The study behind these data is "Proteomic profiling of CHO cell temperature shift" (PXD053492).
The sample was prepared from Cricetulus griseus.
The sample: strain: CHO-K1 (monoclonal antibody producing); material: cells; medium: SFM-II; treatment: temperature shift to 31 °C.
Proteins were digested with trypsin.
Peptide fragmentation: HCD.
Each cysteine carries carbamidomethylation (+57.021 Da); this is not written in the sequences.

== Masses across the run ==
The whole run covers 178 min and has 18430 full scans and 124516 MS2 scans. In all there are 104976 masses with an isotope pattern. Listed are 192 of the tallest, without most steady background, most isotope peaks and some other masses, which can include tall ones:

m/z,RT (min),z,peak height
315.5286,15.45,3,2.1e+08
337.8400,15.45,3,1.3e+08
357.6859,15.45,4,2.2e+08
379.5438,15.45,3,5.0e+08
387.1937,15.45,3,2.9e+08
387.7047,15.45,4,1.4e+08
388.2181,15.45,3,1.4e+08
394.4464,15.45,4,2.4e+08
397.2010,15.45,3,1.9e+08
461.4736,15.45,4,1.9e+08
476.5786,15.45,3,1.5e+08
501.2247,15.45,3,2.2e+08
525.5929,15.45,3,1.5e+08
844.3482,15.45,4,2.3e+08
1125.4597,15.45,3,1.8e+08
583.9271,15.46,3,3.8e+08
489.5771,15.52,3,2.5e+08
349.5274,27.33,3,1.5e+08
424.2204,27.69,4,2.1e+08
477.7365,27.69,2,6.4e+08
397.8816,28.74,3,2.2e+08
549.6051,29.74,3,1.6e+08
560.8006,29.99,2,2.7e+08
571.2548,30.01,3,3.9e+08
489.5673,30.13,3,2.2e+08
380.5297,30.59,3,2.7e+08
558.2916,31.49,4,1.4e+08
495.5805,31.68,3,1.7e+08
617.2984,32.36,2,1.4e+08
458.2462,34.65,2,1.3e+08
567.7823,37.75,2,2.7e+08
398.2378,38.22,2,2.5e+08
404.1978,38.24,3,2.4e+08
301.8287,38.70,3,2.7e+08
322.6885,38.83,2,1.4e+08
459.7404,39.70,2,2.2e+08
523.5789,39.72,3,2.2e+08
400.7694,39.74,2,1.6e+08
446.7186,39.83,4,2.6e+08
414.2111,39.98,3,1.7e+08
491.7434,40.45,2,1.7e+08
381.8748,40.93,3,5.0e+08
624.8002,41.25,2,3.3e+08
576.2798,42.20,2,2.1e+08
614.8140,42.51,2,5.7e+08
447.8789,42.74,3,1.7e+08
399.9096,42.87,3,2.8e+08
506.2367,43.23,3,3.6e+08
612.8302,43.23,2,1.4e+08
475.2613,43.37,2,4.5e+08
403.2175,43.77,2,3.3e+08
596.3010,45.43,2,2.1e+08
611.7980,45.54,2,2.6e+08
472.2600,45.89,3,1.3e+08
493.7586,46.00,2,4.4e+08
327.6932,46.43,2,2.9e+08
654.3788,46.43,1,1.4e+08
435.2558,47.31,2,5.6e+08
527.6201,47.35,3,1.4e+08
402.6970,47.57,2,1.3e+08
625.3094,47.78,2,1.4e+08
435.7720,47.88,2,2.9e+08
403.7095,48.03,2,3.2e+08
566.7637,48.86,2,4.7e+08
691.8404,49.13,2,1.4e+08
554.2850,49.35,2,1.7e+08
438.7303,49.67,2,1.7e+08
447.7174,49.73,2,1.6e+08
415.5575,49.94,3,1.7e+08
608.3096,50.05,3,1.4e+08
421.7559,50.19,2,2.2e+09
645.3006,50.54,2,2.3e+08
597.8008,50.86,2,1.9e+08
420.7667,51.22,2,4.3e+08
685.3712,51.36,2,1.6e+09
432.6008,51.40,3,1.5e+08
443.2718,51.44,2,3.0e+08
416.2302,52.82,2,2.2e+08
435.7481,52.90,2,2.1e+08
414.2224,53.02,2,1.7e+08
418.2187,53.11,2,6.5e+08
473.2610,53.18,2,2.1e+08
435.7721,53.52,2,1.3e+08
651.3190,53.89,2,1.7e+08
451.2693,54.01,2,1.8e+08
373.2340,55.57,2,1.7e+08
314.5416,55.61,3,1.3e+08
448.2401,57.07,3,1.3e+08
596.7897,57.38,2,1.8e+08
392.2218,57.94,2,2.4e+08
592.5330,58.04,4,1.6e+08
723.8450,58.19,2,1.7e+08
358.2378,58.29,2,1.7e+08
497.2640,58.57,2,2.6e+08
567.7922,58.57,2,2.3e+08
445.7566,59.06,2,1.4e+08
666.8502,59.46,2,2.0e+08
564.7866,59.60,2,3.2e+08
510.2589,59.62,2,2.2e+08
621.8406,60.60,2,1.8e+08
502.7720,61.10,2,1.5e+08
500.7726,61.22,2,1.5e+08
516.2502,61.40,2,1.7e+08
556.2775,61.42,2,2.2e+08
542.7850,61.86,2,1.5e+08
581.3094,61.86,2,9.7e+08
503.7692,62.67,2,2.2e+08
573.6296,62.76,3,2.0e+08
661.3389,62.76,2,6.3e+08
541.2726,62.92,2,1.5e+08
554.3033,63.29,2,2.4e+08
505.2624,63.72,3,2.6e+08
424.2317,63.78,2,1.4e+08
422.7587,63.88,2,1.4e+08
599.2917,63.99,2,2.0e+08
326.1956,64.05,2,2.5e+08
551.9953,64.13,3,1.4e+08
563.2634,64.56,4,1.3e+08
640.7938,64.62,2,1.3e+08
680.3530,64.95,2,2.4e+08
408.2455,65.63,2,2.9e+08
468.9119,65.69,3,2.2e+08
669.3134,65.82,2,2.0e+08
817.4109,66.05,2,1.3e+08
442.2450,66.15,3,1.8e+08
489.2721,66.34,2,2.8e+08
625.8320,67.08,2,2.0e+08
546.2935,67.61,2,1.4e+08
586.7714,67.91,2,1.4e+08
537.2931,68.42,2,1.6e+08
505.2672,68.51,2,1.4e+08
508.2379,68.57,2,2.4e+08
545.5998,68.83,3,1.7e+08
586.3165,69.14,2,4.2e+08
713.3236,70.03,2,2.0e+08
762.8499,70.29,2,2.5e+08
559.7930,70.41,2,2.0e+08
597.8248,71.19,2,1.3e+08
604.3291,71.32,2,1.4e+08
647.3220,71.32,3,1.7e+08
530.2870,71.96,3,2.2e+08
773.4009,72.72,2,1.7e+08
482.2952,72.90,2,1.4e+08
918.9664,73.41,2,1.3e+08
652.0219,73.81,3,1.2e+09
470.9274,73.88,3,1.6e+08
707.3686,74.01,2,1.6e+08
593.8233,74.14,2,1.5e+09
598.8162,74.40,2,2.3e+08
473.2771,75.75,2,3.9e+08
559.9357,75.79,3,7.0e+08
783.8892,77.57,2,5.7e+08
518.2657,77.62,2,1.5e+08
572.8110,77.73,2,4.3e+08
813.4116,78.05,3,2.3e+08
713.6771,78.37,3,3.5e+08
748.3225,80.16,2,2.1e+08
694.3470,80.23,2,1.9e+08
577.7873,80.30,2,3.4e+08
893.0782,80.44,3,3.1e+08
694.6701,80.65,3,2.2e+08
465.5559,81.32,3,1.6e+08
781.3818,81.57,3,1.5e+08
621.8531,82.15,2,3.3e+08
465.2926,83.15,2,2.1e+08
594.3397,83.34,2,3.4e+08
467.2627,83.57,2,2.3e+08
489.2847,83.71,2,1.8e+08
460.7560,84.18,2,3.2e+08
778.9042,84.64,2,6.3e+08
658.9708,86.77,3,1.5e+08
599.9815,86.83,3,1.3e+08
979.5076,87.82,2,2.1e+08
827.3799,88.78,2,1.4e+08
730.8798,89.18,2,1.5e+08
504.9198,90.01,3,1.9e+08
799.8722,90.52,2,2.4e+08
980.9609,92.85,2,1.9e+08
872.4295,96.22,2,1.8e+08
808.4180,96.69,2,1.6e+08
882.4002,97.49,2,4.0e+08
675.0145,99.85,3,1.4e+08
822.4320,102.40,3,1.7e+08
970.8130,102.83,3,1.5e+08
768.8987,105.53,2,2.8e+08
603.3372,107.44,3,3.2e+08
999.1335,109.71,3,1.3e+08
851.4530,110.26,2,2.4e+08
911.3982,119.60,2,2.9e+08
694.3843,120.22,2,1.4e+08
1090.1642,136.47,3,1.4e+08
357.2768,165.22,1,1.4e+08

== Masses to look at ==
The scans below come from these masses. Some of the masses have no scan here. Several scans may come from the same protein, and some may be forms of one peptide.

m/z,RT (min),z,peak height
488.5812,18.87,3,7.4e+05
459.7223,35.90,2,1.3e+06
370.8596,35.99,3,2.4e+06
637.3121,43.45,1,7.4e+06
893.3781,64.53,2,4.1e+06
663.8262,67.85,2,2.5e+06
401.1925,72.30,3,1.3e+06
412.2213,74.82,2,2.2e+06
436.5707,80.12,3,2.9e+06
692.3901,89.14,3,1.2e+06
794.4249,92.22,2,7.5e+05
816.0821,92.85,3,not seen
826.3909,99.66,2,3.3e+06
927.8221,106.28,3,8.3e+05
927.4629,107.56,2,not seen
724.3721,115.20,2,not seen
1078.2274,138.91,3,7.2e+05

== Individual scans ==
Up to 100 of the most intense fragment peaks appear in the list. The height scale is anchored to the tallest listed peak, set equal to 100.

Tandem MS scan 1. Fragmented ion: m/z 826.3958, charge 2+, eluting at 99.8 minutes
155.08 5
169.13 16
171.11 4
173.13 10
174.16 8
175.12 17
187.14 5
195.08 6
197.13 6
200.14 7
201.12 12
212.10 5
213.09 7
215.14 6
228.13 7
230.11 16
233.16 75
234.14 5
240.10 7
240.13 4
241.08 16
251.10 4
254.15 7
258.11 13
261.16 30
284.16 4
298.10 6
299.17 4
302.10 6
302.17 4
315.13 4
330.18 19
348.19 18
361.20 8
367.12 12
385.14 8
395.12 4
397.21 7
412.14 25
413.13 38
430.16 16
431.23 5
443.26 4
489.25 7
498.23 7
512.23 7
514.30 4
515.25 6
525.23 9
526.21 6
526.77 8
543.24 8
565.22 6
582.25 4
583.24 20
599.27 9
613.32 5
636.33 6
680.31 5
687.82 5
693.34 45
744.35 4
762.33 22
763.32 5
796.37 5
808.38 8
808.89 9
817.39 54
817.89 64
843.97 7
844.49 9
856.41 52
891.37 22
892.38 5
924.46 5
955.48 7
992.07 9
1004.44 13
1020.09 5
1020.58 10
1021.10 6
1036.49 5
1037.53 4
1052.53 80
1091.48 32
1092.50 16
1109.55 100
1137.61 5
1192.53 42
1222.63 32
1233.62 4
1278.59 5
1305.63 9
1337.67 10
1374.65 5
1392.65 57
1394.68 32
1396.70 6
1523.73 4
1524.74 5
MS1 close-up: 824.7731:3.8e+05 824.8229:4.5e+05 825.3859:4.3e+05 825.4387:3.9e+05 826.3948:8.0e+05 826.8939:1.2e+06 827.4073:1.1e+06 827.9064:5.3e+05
Annotated peaks: internal-GP = 155.08 | internal-PV-CO = 169.13 | internal-LG = 171.11 | y1 = 175.12 | internal-PV = 197.13 | a2 = 230.11 | b2-H2O = 240.10 | b2-NH3 = 241.08 | internal-GPV = 254.15 | b2 = 258.11 | b3-NH3 = 298.10 | internal-EGD = 302.10 | b3 = 315.13 | y2 = 361.20 | b4-H2O = 412.14 | b4-NH3 = 413.13 | b4 = 430.16 | y3 = 489.25 | a5 = 515.25 | b5-H2O = 525.23 | b5-NH3 = 526.21 | y8++ = 526.77 | b5 = 543.24 | b6-H2O = 582.25 | b6-NH3 = 583.24 | y4 = 636.33 | y5 = 693.34 | precursor-H2O++ = 817.39 | precursor-H2O++ 13C = 817.89 | y6 = 856.41 | y7 = 955.48 | y8 = 1052.53 | y9 = 1109.55 | y10 = 1222.63 | y11 = 1337.67 | y12 = 1394.68 | y13 = 1523.73 | y13 13C = 1524.74
Rank 1: QEGDLGPVYGFQWR
Confidence: very high, 99%
Other candidates: nothing close
Source protein: Thymidylate synthase (Tyms, G3IFY1)
Likely interfering peptide: FISLTSLEYSDYSK (2+, m/z 826.90): y2 = 234.14 | b2 = 261.16 | b3 = 348.19 | y3 = 397.21 | y4 = 512.23 | y5 = 599.27 | y6 = 762.33 | y7 = 891.37 | y9 = 1091.48 | y10 = 1192.53 | y12 = 1392.65

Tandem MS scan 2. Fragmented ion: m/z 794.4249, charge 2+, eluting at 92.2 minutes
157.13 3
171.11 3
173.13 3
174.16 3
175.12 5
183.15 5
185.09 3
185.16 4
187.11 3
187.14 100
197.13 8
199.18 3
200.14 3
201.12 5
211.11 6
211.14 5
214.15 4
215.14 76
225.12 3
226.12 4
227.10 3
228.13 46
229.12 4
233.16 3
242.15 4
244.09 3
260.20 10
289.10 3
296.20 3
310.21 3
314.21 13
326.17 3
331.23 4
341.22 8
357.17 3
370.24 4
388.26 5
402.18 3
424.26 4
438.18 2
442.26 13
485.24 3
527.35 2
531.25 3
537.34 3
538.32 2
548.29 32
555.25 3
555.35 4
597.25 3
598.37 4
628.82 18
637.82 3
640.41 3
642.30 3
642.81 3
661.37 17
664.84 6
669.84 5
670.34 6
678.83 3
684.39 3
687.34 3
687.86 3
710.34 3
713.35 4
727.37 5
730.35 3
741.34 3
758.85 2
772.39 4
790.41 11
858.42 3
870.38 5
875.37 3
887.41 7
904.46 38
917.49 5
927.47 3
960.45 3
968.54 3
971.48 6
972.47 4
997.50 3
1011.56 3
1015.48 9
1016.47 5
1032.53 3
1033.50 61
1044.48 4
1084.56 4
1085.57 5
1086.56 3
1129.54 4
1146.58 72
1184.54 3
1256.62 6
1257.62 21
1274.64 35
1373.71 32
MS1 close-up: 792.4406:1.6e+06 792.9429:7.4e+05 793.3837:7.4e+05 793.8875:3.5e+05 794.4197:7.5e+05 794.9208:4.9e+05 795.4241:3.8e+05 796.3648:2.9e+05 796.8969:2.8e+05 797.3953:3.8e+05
Annotated peaks: a2 = 187.14 | b2-H2O = 197.13 | internal-VQ-CO = 200.14 | internal-QL-CO = 214.15 | b2 = 215.14 | internal-VQ = 228.13 | internal-QL = 242.15 | internal-EN = 244.09 | y2 = 260.20 | internal-CQ = 289.10 | b3-H2O = 296.20 | b3 = 314.21 | internal-IVQ = 341.22 | y3-H2O = 370.24 | y3 = 388.26 | internal-ICQ = 402.18 | b4-H2O = 424.26 | b4 = 442.26 | internal-QLEN = 485.24 | a5 = 527.35 | y4-NH3 = 531.25 | b5-H2O = 537.34 | b5-NH3 = 538.32 | y4 = 548.29 | b5 = 555.35 | y10-H2O++ = 628.82 | y10++ = 637.82 | y5 = 661.37 | b6 = 684.39 | y6 = 790.41 | y7 = 904.46 | b8 = 927.47 | y8-H2O = 1015.48 | y8-NH3 = 1016.47 | y8 = 1033.50 | y9-NH3 = 1129.54 | y9 = 1146.58 | y10-H2O = 1256.62 | y10-NH3 = 1257.62 | y10 = 1274.64 | y11 = 1373.71
Rank 1: TIVQLENEICQIK
Confidence: very high, 99%
Other candidates: nothing close
Source protein: Pre-mRNA-splicing factor SPF27 (Bcas2, A0A061IM09)

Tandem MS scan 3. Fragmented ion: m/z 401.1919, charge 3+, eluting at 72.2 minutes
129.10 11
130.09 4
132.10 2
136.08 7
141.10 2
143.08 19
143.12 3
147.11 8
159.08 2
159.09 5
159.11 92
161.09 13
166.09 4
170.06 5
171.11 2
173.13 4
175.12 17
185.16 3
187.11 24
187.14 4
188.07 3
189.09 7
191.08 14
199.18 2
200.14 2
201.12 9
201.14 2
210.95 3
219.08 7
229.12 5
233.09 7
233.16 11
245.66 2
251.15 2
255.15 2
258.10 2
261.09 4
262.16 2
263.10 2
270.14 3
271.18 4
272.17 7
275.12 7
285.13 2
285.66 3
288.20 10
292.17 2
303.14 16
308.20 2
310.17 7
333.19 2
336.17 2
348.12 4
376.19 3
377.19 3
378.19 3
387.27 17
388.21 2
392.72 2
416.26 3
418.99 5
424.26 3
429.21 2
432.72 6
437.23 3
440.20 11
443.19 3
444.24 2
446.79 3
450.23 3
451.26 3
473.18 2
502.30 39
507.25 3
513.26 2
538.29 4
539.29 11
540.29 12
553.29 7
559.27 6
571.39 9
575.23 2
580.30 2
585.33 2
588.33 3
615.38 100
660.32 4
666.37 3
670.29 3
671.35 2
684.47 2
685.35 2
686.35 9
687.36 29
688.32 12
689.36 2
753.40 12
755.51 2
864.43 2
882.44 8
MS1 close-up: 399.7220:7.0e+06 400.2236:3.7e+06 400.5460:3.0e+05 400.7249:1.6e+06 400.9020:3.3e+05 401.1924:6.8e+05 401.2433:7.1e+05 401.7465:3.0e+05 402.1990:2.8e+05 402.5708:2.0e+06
Annotated peaks: a2 = 161.09 | y1 = 166.09 | b2 = 189.09 | y2-H2O = 285.13 | y2 = 303.14 | y7-H2O++ = 432.72 | y3 = 440.20 | y8++ = 507.25 | y4 = 553.29 | y5 = 666.37 | y6 = 753.40 | y7-H2O = 864.43 | y7 = 882.44
Rank 1: TSMESLIHHF
Confidence: high, 90%
Other candidates: nothing close
Source protein: NADH dehydrogenase [ubiquinone] iron-sulfur protein 2, mitochondrial (Ndufs2, G3HTY6)

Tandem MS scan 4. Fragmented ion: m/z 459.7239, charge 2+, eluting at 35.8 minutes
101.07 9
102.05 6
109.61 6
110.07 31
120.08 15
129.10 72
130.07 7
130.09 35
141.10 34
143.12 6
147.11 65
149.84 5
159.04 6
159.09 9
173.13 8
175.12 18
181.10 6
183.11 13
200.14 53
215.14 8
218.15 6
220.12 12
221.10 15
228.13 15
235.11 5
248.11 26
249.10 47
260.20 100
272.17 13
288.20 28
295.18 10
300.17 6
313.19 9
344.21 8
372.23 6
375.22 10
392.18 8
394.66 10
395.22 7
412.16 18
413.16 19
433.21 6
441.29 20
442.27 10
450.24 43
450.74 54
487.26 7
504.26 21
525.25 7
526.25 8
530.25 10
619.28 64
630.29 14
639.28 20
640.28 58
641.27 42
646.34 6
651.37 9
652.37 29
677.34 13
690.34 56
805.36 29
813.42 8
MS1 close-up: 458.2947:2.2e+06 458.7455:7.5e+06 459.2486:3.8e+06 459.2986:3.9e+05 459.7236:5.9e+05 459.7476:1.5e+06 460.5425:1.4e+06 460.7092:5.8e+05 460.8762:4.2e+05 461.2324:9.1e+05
Annotated peaks: imm W = 159.09 | y1 = 175.12 | a2 = 272.17 | b2 = 300.17 | y7-NH3++ = 394.66 | y4 = 433.21 | y6 = 619.28 | b6-H2O = 639.28 | y7 = 805.36
Rank 1: IWDANGSR
Confidence: high, 85%
Other candidates: something unlisted (very low, 15%)
Source protein: Thymidylate synthase (Tyms, G3IFY1)

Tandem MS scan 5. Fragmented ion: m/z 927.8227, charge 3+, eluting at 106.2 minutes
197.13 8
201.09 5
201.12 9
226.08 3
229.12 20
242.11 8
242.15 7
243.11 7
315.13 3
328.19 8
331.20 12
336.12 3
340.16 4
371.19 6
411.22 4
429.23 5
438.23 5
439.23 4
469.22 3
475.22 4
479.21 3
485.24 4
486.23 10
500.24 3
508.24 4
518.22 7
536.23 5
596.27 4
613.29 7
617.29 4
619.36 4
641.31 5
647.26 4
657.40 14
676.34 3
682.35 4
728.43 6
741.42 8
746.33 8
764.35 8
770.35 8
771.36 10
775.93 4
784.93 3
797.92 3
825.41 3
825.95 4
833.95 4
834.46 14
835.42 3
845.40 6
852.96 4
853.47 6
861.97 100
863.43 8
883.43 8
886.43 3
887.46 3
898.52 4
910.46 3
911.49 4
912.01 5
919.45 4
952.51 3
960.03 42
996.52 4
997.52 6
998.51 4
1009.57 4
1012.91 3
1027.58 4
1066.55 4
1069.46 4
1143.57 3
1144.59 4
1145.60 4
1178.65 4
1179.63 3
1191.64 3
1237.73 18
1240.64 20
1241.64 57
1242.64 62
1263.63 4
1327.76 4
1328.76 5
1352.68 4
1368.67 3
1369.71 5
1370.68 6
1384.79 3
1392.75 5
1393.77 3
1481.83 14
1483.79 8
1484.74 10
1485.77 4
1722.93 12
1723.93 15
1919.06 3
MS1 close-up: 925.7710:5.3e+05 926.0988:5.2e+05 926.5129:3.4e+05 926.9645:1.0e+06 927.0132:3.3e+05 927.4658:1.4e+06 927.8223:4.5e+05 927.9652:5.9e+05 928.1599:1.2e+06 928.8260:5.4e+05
Annotated peaks: internal-VP = 197.13 | internal-EA = 201.09 | a2 = 201.12 | b2 = 229.12 | internal-PGS = 242.11 | internal-AVA = 242.15 | b3 = 328.19 | y3 = 331.20 | internal-YDG = 336.12 | internal-EAVA = 371.19 | b4-H2O = 411.22 | b4 = 429.23 | internal-PVPGS = 438.23 | internal-VTYD = 479.21 | y12++ = 619.36 | y6 = 657.40 | y7 = 728.43 | y14++ = 741.42 | b7-H2O = 746.33 | b7 = 764.35 | y15-H2O++ = 775.93 | y15++ = 784.93 | a8 = 835.42 | b8-H2O = 845.40 | y17-H2O++ = 852.96 | y17-NH3++ = 853.47 | y17++ = 861.97 | b8 = 863.43 | y9 = 898.52 | y19++ = 960.03 | y20++ = 1009.57 | y10 = 1027.58 | y12 = 1237.73 | y13 = 1384.79 | y14 = 1481.83 | y17 = 1722.93 | y17 13C = 1723.93 | y19 = 1919.06
Rank 1: VEVTYDGVPVPGSPFPLEAVAPTKPSK
Confidence: very high, 99%
Other candidates: nothing close
Source protein: Filamin, alpha (Flna, A0A8C2LZW1)

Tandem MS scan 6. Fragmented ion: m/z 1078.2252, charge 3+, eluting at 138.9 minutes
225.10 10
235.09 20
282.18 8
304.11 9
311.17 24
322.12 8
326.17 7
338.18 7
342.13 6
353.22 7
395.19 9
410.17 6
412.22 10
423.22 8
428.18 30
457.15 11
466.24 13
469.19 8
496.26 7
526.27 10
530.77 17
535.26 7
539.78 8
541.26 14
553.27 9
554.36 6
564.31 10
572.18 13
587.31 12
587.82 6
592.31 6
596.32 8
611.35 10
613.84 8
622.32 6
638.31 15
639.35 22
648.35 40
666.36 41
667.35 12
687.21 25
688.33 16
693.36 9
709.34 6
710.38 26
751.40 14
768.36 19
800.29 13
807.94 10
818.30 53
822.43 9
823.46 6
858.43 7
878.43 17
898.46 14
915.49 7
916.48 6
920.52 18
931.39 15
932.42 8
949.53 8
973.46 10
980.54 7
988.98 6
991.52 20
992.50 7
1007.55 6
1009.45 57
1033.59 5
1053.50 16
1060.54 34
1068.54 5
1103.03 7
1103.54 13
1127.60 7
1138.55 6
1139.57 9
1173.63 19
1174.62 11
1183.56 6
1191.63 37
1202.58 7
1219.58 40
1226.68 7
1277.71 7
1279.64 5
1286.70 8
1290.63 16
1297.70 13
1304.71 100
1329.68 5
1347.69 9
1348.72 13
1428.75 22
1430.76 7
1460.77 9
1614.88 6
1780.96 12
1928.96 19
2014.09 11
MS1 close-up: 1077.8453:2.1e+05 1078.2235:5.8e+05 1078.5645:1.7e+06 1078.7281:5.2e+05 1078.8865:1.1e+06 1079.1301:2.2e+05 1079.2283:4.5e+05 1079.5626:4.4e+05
Annotated peaks: b2 = 225.10 | y2 = 235.09 | internal-LAP = 282.18 | y3-H2O = 304.11 | internal-PNV = 311.17 | y3 = 322.12 | internal-LPD = 326.17 | b3 = 338.18 | internal-PSAGD = 428.18 | b4 = 466.24 | y4 = 469.19 | b9++ = 496.26 | b10-H2O++ = 530.77 | b5-H2O = 535.26 | b10++ = 539.78 | internal-PSAGDL = 541.26 | b5 = 553.27 | b11-H2O++ = 587.31 | b11++ = 596.32 | b6-H2O = 648.35 | b6 = 666.36 | b15++ = 807.94 | b8 = 878.43 | b18++ = 915.49 | b9 = 991.52 | b20++ = 1007.55 | y10 = 1009.45 | b10-H2O = 1060.54 | b11-H2O = 1173.63 | b11-NH3 = 1174.62 | b11 = 1191.63 | y12 = 1219.58 | b12-H2O = 1286.70 | y13 = 1290.63 | b12 = 1304.71 | b15 = 1614.88 | y20 = 1928.96 | b20 = 2014.09
Rank 1: SHIQSLPDLSLLPNVTGGLAPLPSAGDLFSTD
Confidence: very high, 99%
Other candidates: nothing close
Source protein: Regulation of nuclear pre-mRNA domain-containing protein (Rprd1b, G3GXY4)

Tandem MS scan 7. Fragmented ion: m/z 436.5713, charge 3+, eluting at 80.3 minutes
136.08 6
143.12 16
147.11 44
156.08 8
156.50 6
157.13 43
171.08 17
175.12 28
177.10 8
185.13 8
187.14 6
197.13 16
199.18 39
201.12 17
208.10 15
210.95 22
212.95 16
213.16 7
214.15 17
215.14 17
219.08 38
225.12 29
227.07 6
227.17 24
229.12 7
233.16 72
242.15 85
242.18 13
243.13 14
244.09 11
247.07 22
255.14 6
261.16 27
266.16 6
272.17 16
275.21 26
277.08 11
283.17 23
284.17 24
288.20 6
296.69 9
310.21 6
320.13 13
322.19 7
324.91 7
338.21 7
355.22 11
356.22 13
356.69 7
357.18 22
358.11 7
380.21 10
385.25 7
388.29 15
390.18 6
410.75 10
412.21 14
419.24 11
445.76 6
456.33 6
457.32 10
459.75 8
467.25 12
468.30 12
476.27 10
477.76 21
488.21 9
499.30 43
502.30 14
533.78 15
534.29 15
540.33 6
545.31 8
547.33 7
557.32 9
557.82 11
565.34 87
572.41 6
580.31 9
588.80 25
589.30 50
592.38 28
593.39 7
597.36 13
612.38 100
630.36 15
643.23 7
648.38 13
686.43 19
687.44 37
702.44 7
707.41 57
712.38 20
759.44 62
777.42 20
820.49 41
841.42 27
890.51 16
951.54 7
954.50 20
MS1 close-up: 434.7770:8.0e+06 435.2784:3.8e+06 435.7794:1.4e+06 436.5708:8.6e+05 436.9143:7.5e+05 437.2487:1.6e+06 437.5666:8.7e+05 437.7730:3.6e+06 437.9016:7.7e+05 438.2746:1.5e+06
Annotated peaks: y1 = 147.11 | a2 = 214.15 | b2-NH3 = 225.12 | b2 = 242.15 | y2 = 275.21 | y5++ = 296.69 | internal-DGF = 320.13 | b3 = 357.18 | y3 = 388.29 | y7++ = 410.75 | y8++ = 476.27 | b4 = 488.21 | y9++ = 533.78 | y10-H2O++ = 588.80 | y10-NH3++ = 589.30 | y5 = 592.38 | y6 = 707.41 | y7 = 820.49 | y8 = 951.54
Rank 1: LQDMLDGFIKK
Confidence: very high, 99%
Other candidates: nothing close
Source protein: Eukaryotic translation initiation factor 5 (Eif5, A0A3L7HLB9)
Likely interfering peptide: LQILEM[Oxidation]PLAHK (3+, m/z 436.91): y2 = 284.17 | y5 = 565.34 | b5 = 597.36 | y6 = 712.38 | y7 = 841.42 | y8 = 954.50

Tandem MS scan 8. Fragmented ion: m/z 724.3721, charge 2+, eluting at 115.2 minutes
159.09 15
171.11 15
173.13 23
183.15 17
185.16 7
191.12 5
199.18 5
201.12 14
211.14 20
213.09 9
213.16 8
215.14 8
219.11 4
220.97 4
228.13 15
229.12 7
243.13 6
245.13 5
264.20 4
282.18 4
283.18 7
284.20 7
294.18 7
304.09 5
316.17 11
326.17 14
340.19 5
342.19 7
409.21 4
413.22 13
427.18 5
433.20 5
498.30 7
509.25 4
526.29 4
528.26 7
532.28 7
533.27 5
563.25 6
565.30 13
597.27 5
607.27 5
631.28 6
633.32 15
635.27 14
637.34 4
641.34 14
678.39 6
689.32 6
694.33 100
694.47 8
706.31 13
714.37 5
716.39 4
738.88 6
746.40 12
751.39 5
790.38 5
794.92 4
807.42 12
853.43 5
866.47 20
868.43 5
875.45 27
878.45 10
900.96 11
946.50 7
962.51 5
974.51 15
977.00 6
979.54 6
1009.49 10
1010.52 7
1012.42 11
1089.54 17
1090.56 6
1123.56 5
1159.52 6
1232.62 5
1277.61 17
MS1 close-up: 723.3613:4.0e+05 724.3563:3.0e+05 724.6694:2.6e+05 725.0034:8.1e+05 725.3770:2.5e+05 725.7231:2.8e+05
Annotated peaks: a2 = 201.12 | b2 = 229.12 | internal-ALP = 282.18 | internal-LMA = 316.17 | b3 = 326.17 | y3 = 340.19 | internal-PLMA = 413.22 | y5 = 597.27 | b6 = 641.34 | y6 = 694.33 | y7 = 807.42 | y8 = 878.45 | y9 = 1009.49 | b10-H2O = 1090.56
Rank 1: DLPLMALPPCHAL
Confidence: very high, 99%
Other candidates: nothing close
Source protein: Thymidylate synthase (Tyms, G3IFY1)

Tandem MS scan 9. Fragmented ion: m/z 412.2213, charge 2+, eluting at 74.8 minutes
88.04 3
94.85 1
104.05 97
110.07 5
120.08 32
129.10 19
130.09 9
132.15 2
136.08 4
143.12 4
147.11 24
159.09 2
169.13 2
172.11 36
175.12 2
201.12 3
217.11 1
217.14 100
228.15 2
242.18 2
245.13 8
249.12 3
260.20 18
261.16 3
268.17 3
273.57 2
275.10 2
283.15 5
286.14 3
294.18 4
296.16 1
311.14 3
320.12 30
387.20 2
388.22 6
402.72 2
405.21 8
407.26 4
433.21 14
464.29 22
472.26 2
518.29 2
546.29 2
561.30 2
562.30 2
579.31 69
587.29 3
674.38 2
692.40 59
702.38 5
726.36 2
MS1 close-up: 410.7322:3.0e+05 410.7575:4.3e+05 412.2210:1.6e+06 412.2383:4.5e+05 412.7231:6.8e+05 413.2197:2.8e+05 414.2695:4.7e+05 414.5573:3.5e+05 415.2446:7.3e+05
Annotated peaks: imm D = 88.04 | imm M = 104.05 | imm F = 120.08 | y1-H2O = 129.10 | y1-NH3 = 130.09 | y1 = 147.11 | a2 = 217.14 | y2-H2O = 242.18 | b2 = 245.13 | y2 = 260.20 | internal-FI = 261.16 | internal-LDG = 286.14 | internal-DGF = 320.12 | y3 = 407.26 | internal-LDGF = 433.21 | y4 = 464.29 | y5-H2O = 561.30 | y5 = 579.31 | y6-H2O = 674.38 | y6 = 692.40
Rank 1: MLDGFIK
Confidence: very high, 99%
Other candidates: nothing close
Source protein: Eukaryotic translation initiation factor 5 (Eif5, A0A3L7HLB9)

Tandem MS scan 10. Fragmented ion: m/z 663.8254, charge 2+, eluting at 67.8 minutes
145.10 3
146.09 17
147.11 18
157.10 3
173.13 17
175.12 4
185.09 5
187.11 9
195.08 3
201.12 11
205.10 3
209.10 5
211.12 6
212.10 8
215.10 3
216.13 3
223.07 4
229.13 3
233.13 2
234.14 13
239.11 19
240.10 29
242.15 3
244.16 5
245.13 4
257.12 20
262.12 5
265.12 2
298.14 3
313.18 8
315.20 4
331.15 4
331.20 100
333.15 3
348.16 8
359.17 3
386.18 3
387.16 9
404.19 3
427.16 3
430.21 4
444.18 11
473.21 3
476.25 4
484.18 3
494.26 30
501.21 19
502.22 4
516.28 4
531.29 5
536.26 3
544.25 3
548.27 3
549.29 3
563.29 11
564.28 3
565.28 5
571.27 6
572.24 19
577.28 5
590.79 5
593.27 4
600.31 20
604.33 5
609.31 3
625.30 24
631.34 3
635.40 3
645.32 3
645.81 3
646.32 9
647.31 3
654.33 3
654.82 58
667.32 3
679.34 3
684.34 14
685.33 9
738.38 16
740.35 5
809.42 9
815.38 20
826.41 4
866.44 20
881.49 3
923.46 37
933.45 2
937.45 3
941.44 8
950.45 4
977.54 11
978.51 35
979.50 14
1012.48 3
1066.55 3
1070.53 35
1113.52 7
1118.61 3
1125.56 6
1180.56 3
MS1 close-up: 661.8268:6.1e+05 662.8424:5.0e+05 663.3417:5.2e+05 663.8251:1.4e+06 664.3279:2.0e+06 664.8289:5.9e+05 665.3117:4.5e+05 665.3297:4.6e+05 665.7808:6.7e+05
Annotated peaks: y1 = 147.11 | internal-PS-CO = 157.10 | internal-PS = 185.09 | internal-FG = 205.10 | y2-H2O = 216.13 | a2 = 229.13 | y2 = 234.14 | b2-H2O = 239.11 | b2-NH3 = 240.10 | internal-GAI = 242.15 | internal-IM = 245.13 | b2 = 257.12 | internal-FGG = 262.12 | y3-H2O = 313.18 | y3 = 331.20 | internal-QFG = 333.15 | internal-YPS = 348.16 | b3-H2O = 386.18 | b3-NH3 = 387.16 | b3 = 404.19 | b4-NH3 = 444.18 | y4-H2O = 476.25 | y4 = 494.26 | b5-NH3 = 501.21 | b6-H2O = 571.27 | b6-NH3 = 572.24 | y11-H2O++ = 590.79 | y5 = 625.30 | precursor-H2O++ = 654.82 | b7-H2O = 684.34 | b7-NH3 = 685.33 | y6 = 738.38 | y7 = 809.42 | b8-H2O = 815.38 | y8 = 866.44 | y9 = 923.46 | y10 = 1070.53
Rank 1: QQFGGAIMYPSK
Confidence: very high, 99%
Other candidates: nothing close
Source protein: NADH dehydrogenase [ubiquinone] iron-sulfur protein 2, mitochondrial (Ndufs2, G3HTY6)

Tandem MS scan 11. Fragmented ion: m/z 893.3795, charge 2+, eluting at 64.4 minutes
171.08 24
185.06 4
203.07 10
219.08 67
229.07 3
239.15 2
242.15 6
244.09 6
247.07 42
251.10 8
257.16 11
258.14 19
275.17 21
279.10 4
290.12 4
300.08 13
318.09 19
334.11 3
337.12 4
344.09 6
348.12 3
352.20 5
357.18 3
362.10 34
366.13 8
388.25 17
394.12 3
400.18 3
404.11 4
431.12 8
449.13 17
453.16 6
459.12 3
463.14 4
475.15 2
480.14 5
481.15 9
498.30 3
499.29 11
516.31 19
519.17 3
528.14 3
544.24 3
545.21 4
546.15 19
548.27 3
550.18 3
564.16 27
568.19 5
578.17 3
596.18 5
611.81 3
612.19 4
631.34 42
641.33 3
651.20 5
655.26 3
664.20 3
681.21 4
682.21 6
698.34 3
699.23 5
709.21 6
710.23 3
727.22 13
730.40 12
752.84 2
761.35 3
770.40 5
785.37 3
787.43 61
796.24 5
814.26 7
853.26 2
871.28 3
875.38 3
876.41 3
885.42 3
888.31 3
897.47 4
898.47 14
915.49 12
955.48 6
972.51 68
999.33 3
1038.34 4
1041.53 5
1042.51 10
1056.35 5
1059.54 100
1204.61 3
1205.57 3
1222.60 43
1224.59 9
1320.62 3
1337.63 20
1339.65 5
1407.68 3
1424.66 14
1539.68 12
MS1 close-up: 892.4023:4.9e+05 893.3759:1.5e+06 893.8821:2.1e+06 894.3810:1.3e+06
Annotated peaks: internal-DS-H2O = 185.06 | internal-DS = 203.07 | a2 = 219.08 | b2-H2O = 229.07 | internal-QL = 242.15 | internal-DQ = 244.09 | b2 = 247.07 | internal-YS = 251.10 | y2-H2O = 257.16 | y2-NH3 = 258.14 | y2 = 275.17 | internal-DY = 279.10 | internal-DSD-H2O = 300.08 | internal-DSD = 318.09 | a3 = 334.11 | b3-H2O = 344.09 | internal-SDY-H2O = 348.12 | internal-DQL = 357.18 | b3 = 362.10 | internal-SDY = 366.13 | y3 = 388.25 | internal-QGVD = 400.18 | b4-H2O = 431.12 | b4 = 449.13 | internal-SDYS = 453.16 | internal-DSDY = 481.15 | y4-H2O = 498.30 | y4-NH3 = 499.29 | y4 = 516.31 | b5-H2O = 546.15 | b5 = 564.16 | y5 = 631.34 | a6 = 699.23 | b6-H2O = 709.21 | b6 = 727.22 | y6 = 730.40 | y14-H2O++ = 761.35 | y7-NH3 = 770.40 | y7 = 787.43 | b7-H2O = 796.24 | b7 = 814.26 | b8-H2O = 853.26 | b8 = 871.28 | y8-H2O = 897.47 | y8-NH3 = 898.47 | y8 = 915.49 | y9-NH3 = 955.48 | y9 = 972.51 | b9 = 999.33 | b10-H2O = 1038.34 | y10-H2O = 1041.53 | y10-NH3 = 1042.51 | b10 = 1056.35 | y10 = 1059.54 | y11-H2O = 1204.61 | y11-NH3 = 1205.57 | y11 = 1222.60 | y12 = 1337.63 | y13 = 1424.66 | y14 = 1539.68
Rank 1: DMDSDYSGQGVDQLQK
Confidence: very high, 99%
Other candidates: nothing close
Source protein: Thymidylate synthase (Tyms, G3IFY1)

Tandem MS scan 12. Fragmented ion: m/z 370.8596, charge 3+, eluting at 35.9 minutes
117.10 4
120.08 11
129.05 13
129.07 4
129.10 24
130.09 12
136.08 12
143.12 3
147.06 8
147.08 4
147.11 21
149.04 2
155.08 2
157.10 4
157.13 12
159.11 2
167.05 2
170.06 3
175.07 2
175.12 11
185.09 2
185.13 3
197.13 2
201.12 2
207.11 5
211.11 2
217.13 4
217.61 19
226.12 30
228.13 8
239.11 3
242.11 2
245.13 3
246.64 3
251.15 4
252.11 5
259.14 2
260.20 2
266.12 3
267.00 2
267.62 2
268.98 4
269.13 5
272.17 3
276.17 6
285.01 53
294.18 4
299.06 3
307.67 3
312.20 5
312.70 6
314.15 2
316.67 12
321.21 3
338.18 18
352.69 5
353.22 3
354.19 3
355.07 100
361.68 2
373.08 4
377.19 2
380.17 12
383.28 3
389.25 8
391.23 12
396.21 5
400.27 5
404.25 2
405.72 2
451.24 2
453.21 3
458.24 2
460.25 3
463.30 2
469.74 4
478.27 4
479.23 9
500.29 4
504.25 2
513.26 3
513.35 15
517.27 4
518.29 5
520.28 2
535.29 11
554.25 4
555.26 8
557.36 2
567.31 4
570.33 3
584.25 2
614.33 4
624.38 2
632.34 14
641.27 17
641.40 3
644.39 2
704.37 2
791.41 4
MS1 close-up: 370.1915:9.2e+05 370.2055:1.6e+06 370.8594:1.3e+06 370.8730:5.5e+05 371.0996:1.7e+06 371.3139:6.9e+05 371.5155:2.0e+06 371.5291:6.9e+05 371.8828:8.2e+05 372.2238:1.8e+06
Annotated peaks: imm F = 120.08 | y1-H2O = 129.10 | y1-NH3 = 130.09 | y1 = 147.11 | internal-PGS = 242.11 | b3 = 252.11 | y5-H2O++ = 259.14 | y2 = 294.18 | y6-H2O++ = 307.67 | y6++ = 316.67 | b4 = 380.17 | y3 = 391.23 | a5 = 451.24 | y4-H2O = 460.25 | y4 = 478.27 | b5 = 479.23 | y5-H2O = 517.27 | y5 = 535.29 | y6-H2O = 614.33 | y6 = 632.34
Rank 1: GGHQVPGSPFK
Confidence: very high, 99%
Other candidates: nothing close
Source protein: Filamin, alpha (Flna, A0A8C2LZW1)

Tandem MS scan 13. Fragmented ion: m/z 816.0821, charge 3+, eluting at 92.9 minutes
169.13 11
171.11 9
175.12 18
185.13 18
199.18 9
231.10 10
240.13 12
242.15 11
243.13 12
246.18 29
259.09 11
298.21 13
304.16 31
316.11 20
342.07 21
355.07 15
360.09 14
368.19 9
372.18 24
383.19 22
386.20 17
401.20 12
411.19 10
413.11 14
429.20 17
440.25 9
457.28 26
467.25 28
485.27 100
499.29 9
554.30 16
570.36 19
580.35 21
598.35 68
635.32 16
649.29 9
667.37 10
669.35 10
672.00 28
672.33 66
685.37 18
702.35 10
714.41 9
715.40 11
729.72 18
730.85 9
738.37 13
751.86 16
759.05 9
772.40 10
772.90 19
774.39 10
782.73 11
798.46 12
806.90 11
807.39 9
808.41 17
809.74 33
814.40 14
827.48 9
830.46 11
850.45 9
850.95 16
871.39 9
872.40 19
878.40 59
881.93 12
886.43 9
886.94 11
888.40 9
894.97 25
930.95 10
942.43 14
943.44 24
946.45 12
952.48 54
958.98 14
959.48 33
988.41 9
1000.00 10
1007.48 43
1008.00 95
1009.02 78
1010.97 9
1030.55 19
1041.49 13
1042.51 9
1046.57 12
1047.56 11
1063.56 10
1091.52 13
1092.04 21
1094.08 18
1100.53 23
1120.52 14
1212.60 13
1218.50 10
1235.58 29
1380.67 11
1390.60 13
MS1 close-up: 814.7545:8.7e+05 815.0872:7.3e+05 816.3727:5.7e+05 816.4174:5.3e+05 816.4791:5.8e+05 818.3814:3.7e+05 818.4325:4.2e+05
Annotated peaks: a2 = 231.10 | y2 = 246.18 | b2 = 259.09 | b3 = 316.11 | a4 = 401.20 | b4-H2O = 411.19 | b4 = 429.20 | y20+++ = 729.72 | precursor-H2O+++ = 809.74 | y16++ = 894.97 | y17++ = 952.48 | y18-H2O++ = 1000.00 | y18++ = 1009.02 | y9 = 1030.55 | b20-H2O++ = 1091.52 | b20-NH3++ = 1092.04 | y20++ = 1094.08 | b20++ = 1100.53
Rank 1: EEGIIDSSDKEIVAEAERLDVK selected as M+1
Confidence: high, 90%
Other candidates: nothing close
Source protein: Eukaryotic translation initiation factor 5 (Eif5, A0A3L7HLB9)

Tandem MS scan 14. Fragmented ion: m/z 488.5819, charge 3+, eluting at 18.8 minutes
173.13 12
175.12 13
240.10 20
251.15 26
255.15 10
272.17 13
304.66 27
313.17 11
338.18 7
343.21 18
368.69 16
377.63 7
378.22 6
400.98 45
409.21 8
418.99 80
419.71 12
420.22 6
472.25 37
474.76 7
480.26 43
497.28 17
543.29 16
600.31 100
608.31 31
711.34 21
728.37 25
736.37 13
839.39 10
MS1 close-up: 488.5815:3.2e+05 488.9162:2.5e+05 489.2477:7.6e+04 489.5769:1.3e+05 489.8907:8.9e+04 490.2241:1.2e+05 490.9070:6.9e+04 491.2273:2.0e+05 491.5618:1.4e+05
Annotated peaks: y1 = 175.12 | b2 = 251.15 | y2-NH3 = 255.15 | y2 = 272.17 | b6++ = 304.66 | b3 = 338.18 | y3 = 343.21 | b7++ = 368.69 | b4 = 409.21 | y8-H2O++ = 419.71 | y4 = 472.25 | b5 = 480.26 | y5 = 543.29 | y6 = 600.31 | b6 = 608.31 | y7-NH3 = 711.34 | y7 = 728.37 | b7 = 736.37 | y8-NH3 = 839.39
Rank 1: LHSAAQQQGAEAPR
Confidence: very high, 99%
Other candidates: nothing close
Source protein: Thymidylate synthase (Tyms, G3IFY1)

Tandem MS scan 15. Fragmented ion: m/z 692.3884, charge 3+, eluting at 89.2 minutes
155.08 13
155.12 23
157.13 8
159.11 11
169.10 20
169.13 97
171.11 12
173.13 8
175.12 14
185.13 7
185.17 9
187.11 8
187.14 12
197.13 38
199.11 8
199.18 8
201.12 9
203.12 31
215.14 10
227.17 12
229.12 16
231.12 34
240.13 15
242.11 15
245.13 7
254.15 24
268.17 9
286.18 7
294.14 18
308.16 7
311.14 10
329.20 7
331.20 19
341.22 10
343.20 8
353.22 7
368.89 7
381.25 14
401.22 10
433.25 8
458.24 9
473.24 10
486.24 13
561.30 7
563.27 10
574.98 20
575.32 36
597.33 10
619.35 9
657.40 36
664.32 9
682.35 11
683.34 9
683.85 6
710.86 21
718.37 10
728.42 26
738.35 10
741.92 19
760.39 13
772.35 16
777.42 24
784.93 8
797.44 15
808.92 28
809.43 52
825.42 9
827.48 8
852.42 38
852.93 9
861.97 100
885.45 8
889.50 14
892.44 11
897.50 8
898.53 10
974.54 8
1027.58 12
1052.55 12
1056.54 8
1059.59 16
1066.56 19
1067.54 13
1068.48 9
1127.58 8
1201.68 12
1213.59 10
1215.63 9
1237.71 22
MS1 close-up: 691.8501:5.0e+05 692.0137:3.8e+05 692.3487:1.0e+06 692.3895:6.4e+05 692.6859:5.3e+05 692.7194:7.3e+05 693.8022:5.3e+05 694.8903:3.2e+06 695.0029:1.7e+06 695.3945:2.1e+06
Relative to scan 5, the neutral mass is about 706.30 Da lighter. Shared peaks include that scan's y6, y7, y9, y10, y12, y12++, y15++ and y17++.
Annotated peaks: internal-PGS = 242.11 | b3 = 254.15 | internal-VAP = 268.17 | y6++ = 329.20 | y3 = 331.20 | b4 = 353.22 | internal-PGSPF = 486.24 | y12++ = 619.35 | y6 = 657.40 | y7 = 728.42 | y15++ = 784.93 | y8 = 827.48 | y17++ = 861.97 | y9 = 898.53 | y10 = 1027.58 | y12 = 1237.71
Rank 1: GVPVPGSPFPLEAVAPTKPSK
Confidence: very high, 99%
Other candidates: nothing close
Source protein: Filamin, alpha (Flna, A0A8C2LZW1)

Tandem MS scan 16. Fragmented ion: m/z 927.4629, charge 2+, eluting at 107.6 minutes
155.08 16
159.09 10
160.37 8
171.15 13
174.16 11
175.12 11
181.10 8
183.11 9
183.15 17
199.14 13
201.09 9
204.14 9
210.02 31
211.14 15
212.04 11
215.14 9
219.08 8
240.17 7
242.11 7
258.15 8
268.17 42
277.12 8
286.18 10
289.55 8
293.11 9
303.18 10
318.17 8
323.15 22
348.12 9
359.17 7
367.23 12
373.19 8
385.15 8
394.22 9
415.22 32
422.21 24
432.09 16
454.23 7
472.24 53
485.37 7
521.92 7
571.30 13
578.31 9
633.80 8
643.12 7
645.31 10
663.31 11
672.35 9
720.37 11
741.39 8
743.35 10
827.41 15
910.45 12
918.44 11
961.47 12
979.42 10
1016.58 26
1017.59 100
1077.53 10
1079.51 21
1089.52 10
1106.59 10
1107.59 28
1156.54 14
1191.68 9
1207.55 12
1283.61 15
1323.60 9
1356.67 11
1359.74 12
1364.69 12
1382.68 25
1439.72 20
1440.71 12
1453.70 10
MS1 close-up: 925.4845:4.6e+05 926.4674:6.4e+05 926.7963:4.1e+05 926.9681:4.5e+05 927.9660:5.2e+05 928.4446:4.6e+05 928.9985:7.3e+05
Annotated peaks: internal-PGS = 242.11 | internal-TVG = 258.15 | internal-GPL = 268.17 | y3 = 318.17 | b3 = 323.15 | internal-VGPL = 367.23 | internal-PFQ = 373.19 | a4 = 394.22 | y4 = 415.22 | b4 = 422.21 | b9++ = 454.23 | y5 = 472.24 | y6 = 571.30 | b12-NH3++ = 633.80 | b7-H2O = 645.31 | b7 = 663.31 | y7 = 672.35 | b14++ = 720.37 | b8-NH3 = 743.35 | y10-NH3 = 1077.53 | b12 = 1283.61 | b13-H2O = 1364.69 | b13 = 1382.68 | b14 = 1439.72
Rank 1: GQHVPGSPFQFTVGPLGE
Confidence: very high, 99%
Other candidates: nothing close
Source protein: Filamin, alpha (Flna, A0A8C2LZW1)

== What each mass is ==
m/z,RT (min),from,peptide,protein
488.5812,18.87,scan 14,LHSAAQQQGAEAPR,Tyms
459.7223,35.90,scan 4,IWDANGSR,Tyms
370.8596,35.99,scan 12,GGHQVPGSPFK,Flna
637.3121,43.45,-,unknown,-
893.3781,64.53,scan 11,DMDSDYSGQGVDQLQK,Tyms
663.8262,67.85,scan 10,QQFGGAIMYPSK,Ndufs2
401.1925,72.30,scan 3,TSMESLIHHF,Ndufs2
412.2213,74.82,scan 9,MLDGFIK,Eif5
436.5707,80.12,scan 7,LQDMLDGFIKK,Eif5
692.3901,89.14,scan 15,GVPVPGSPFPLEAVAPTKPSK,Flna
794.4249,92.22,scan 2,TIVQLENEICQIK,Bcas2
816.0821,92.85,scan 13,EEGIIDSSDKEIVAEAERLDVK selected as M+1,Eif5
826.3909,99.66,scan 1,QEGDLGPVYGFQWR,Tyms
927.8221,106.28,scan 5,VEVTYDGVPVPGSPFPLEAVAPTKPSK,Flna
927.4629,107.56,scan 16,GQHVPGSPFQFTVGPLGE,Flna
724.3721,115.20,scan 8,DLPLMALPPCHAL,Tyms
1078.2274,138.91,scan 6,SHIQSLPDLSLLPNVTGGLAPLPSAGDLFSTD,Rprd1b

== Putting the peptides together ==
- Scans 1, 4, 8, 11 and 14: 5 peptides of Thymidylate synthase (Tyms, G3IFY1). These scans cover residues 8-21, 102-109, 121-134, 142-157 and 180-192 of its 307 residues.
- Scans 3 and 10: 2 peptides of NADH dehydrogenase [ubiquinone] iron-sulfur protein 2, mitochondrial (Ndufs2, G3HTY6). These scans cover residues 45-56 and 373-382 of its 463 residues.
- Scans 5, 12, 15 and 16: 4 peptides of Filamin, alpha (Flna, A0A8C2LZW1). These scans cover residues 1043-1069, 1429-1439 and 2218-2235 of its 2647 residues.
- Scans 7, 9 and 13: 3 peptides of Eukaryotic translation initiation factor 5 (Eif5, A0A3L7HLB9). These scans cover residues 85-95 and 251-272 of its 430 residues.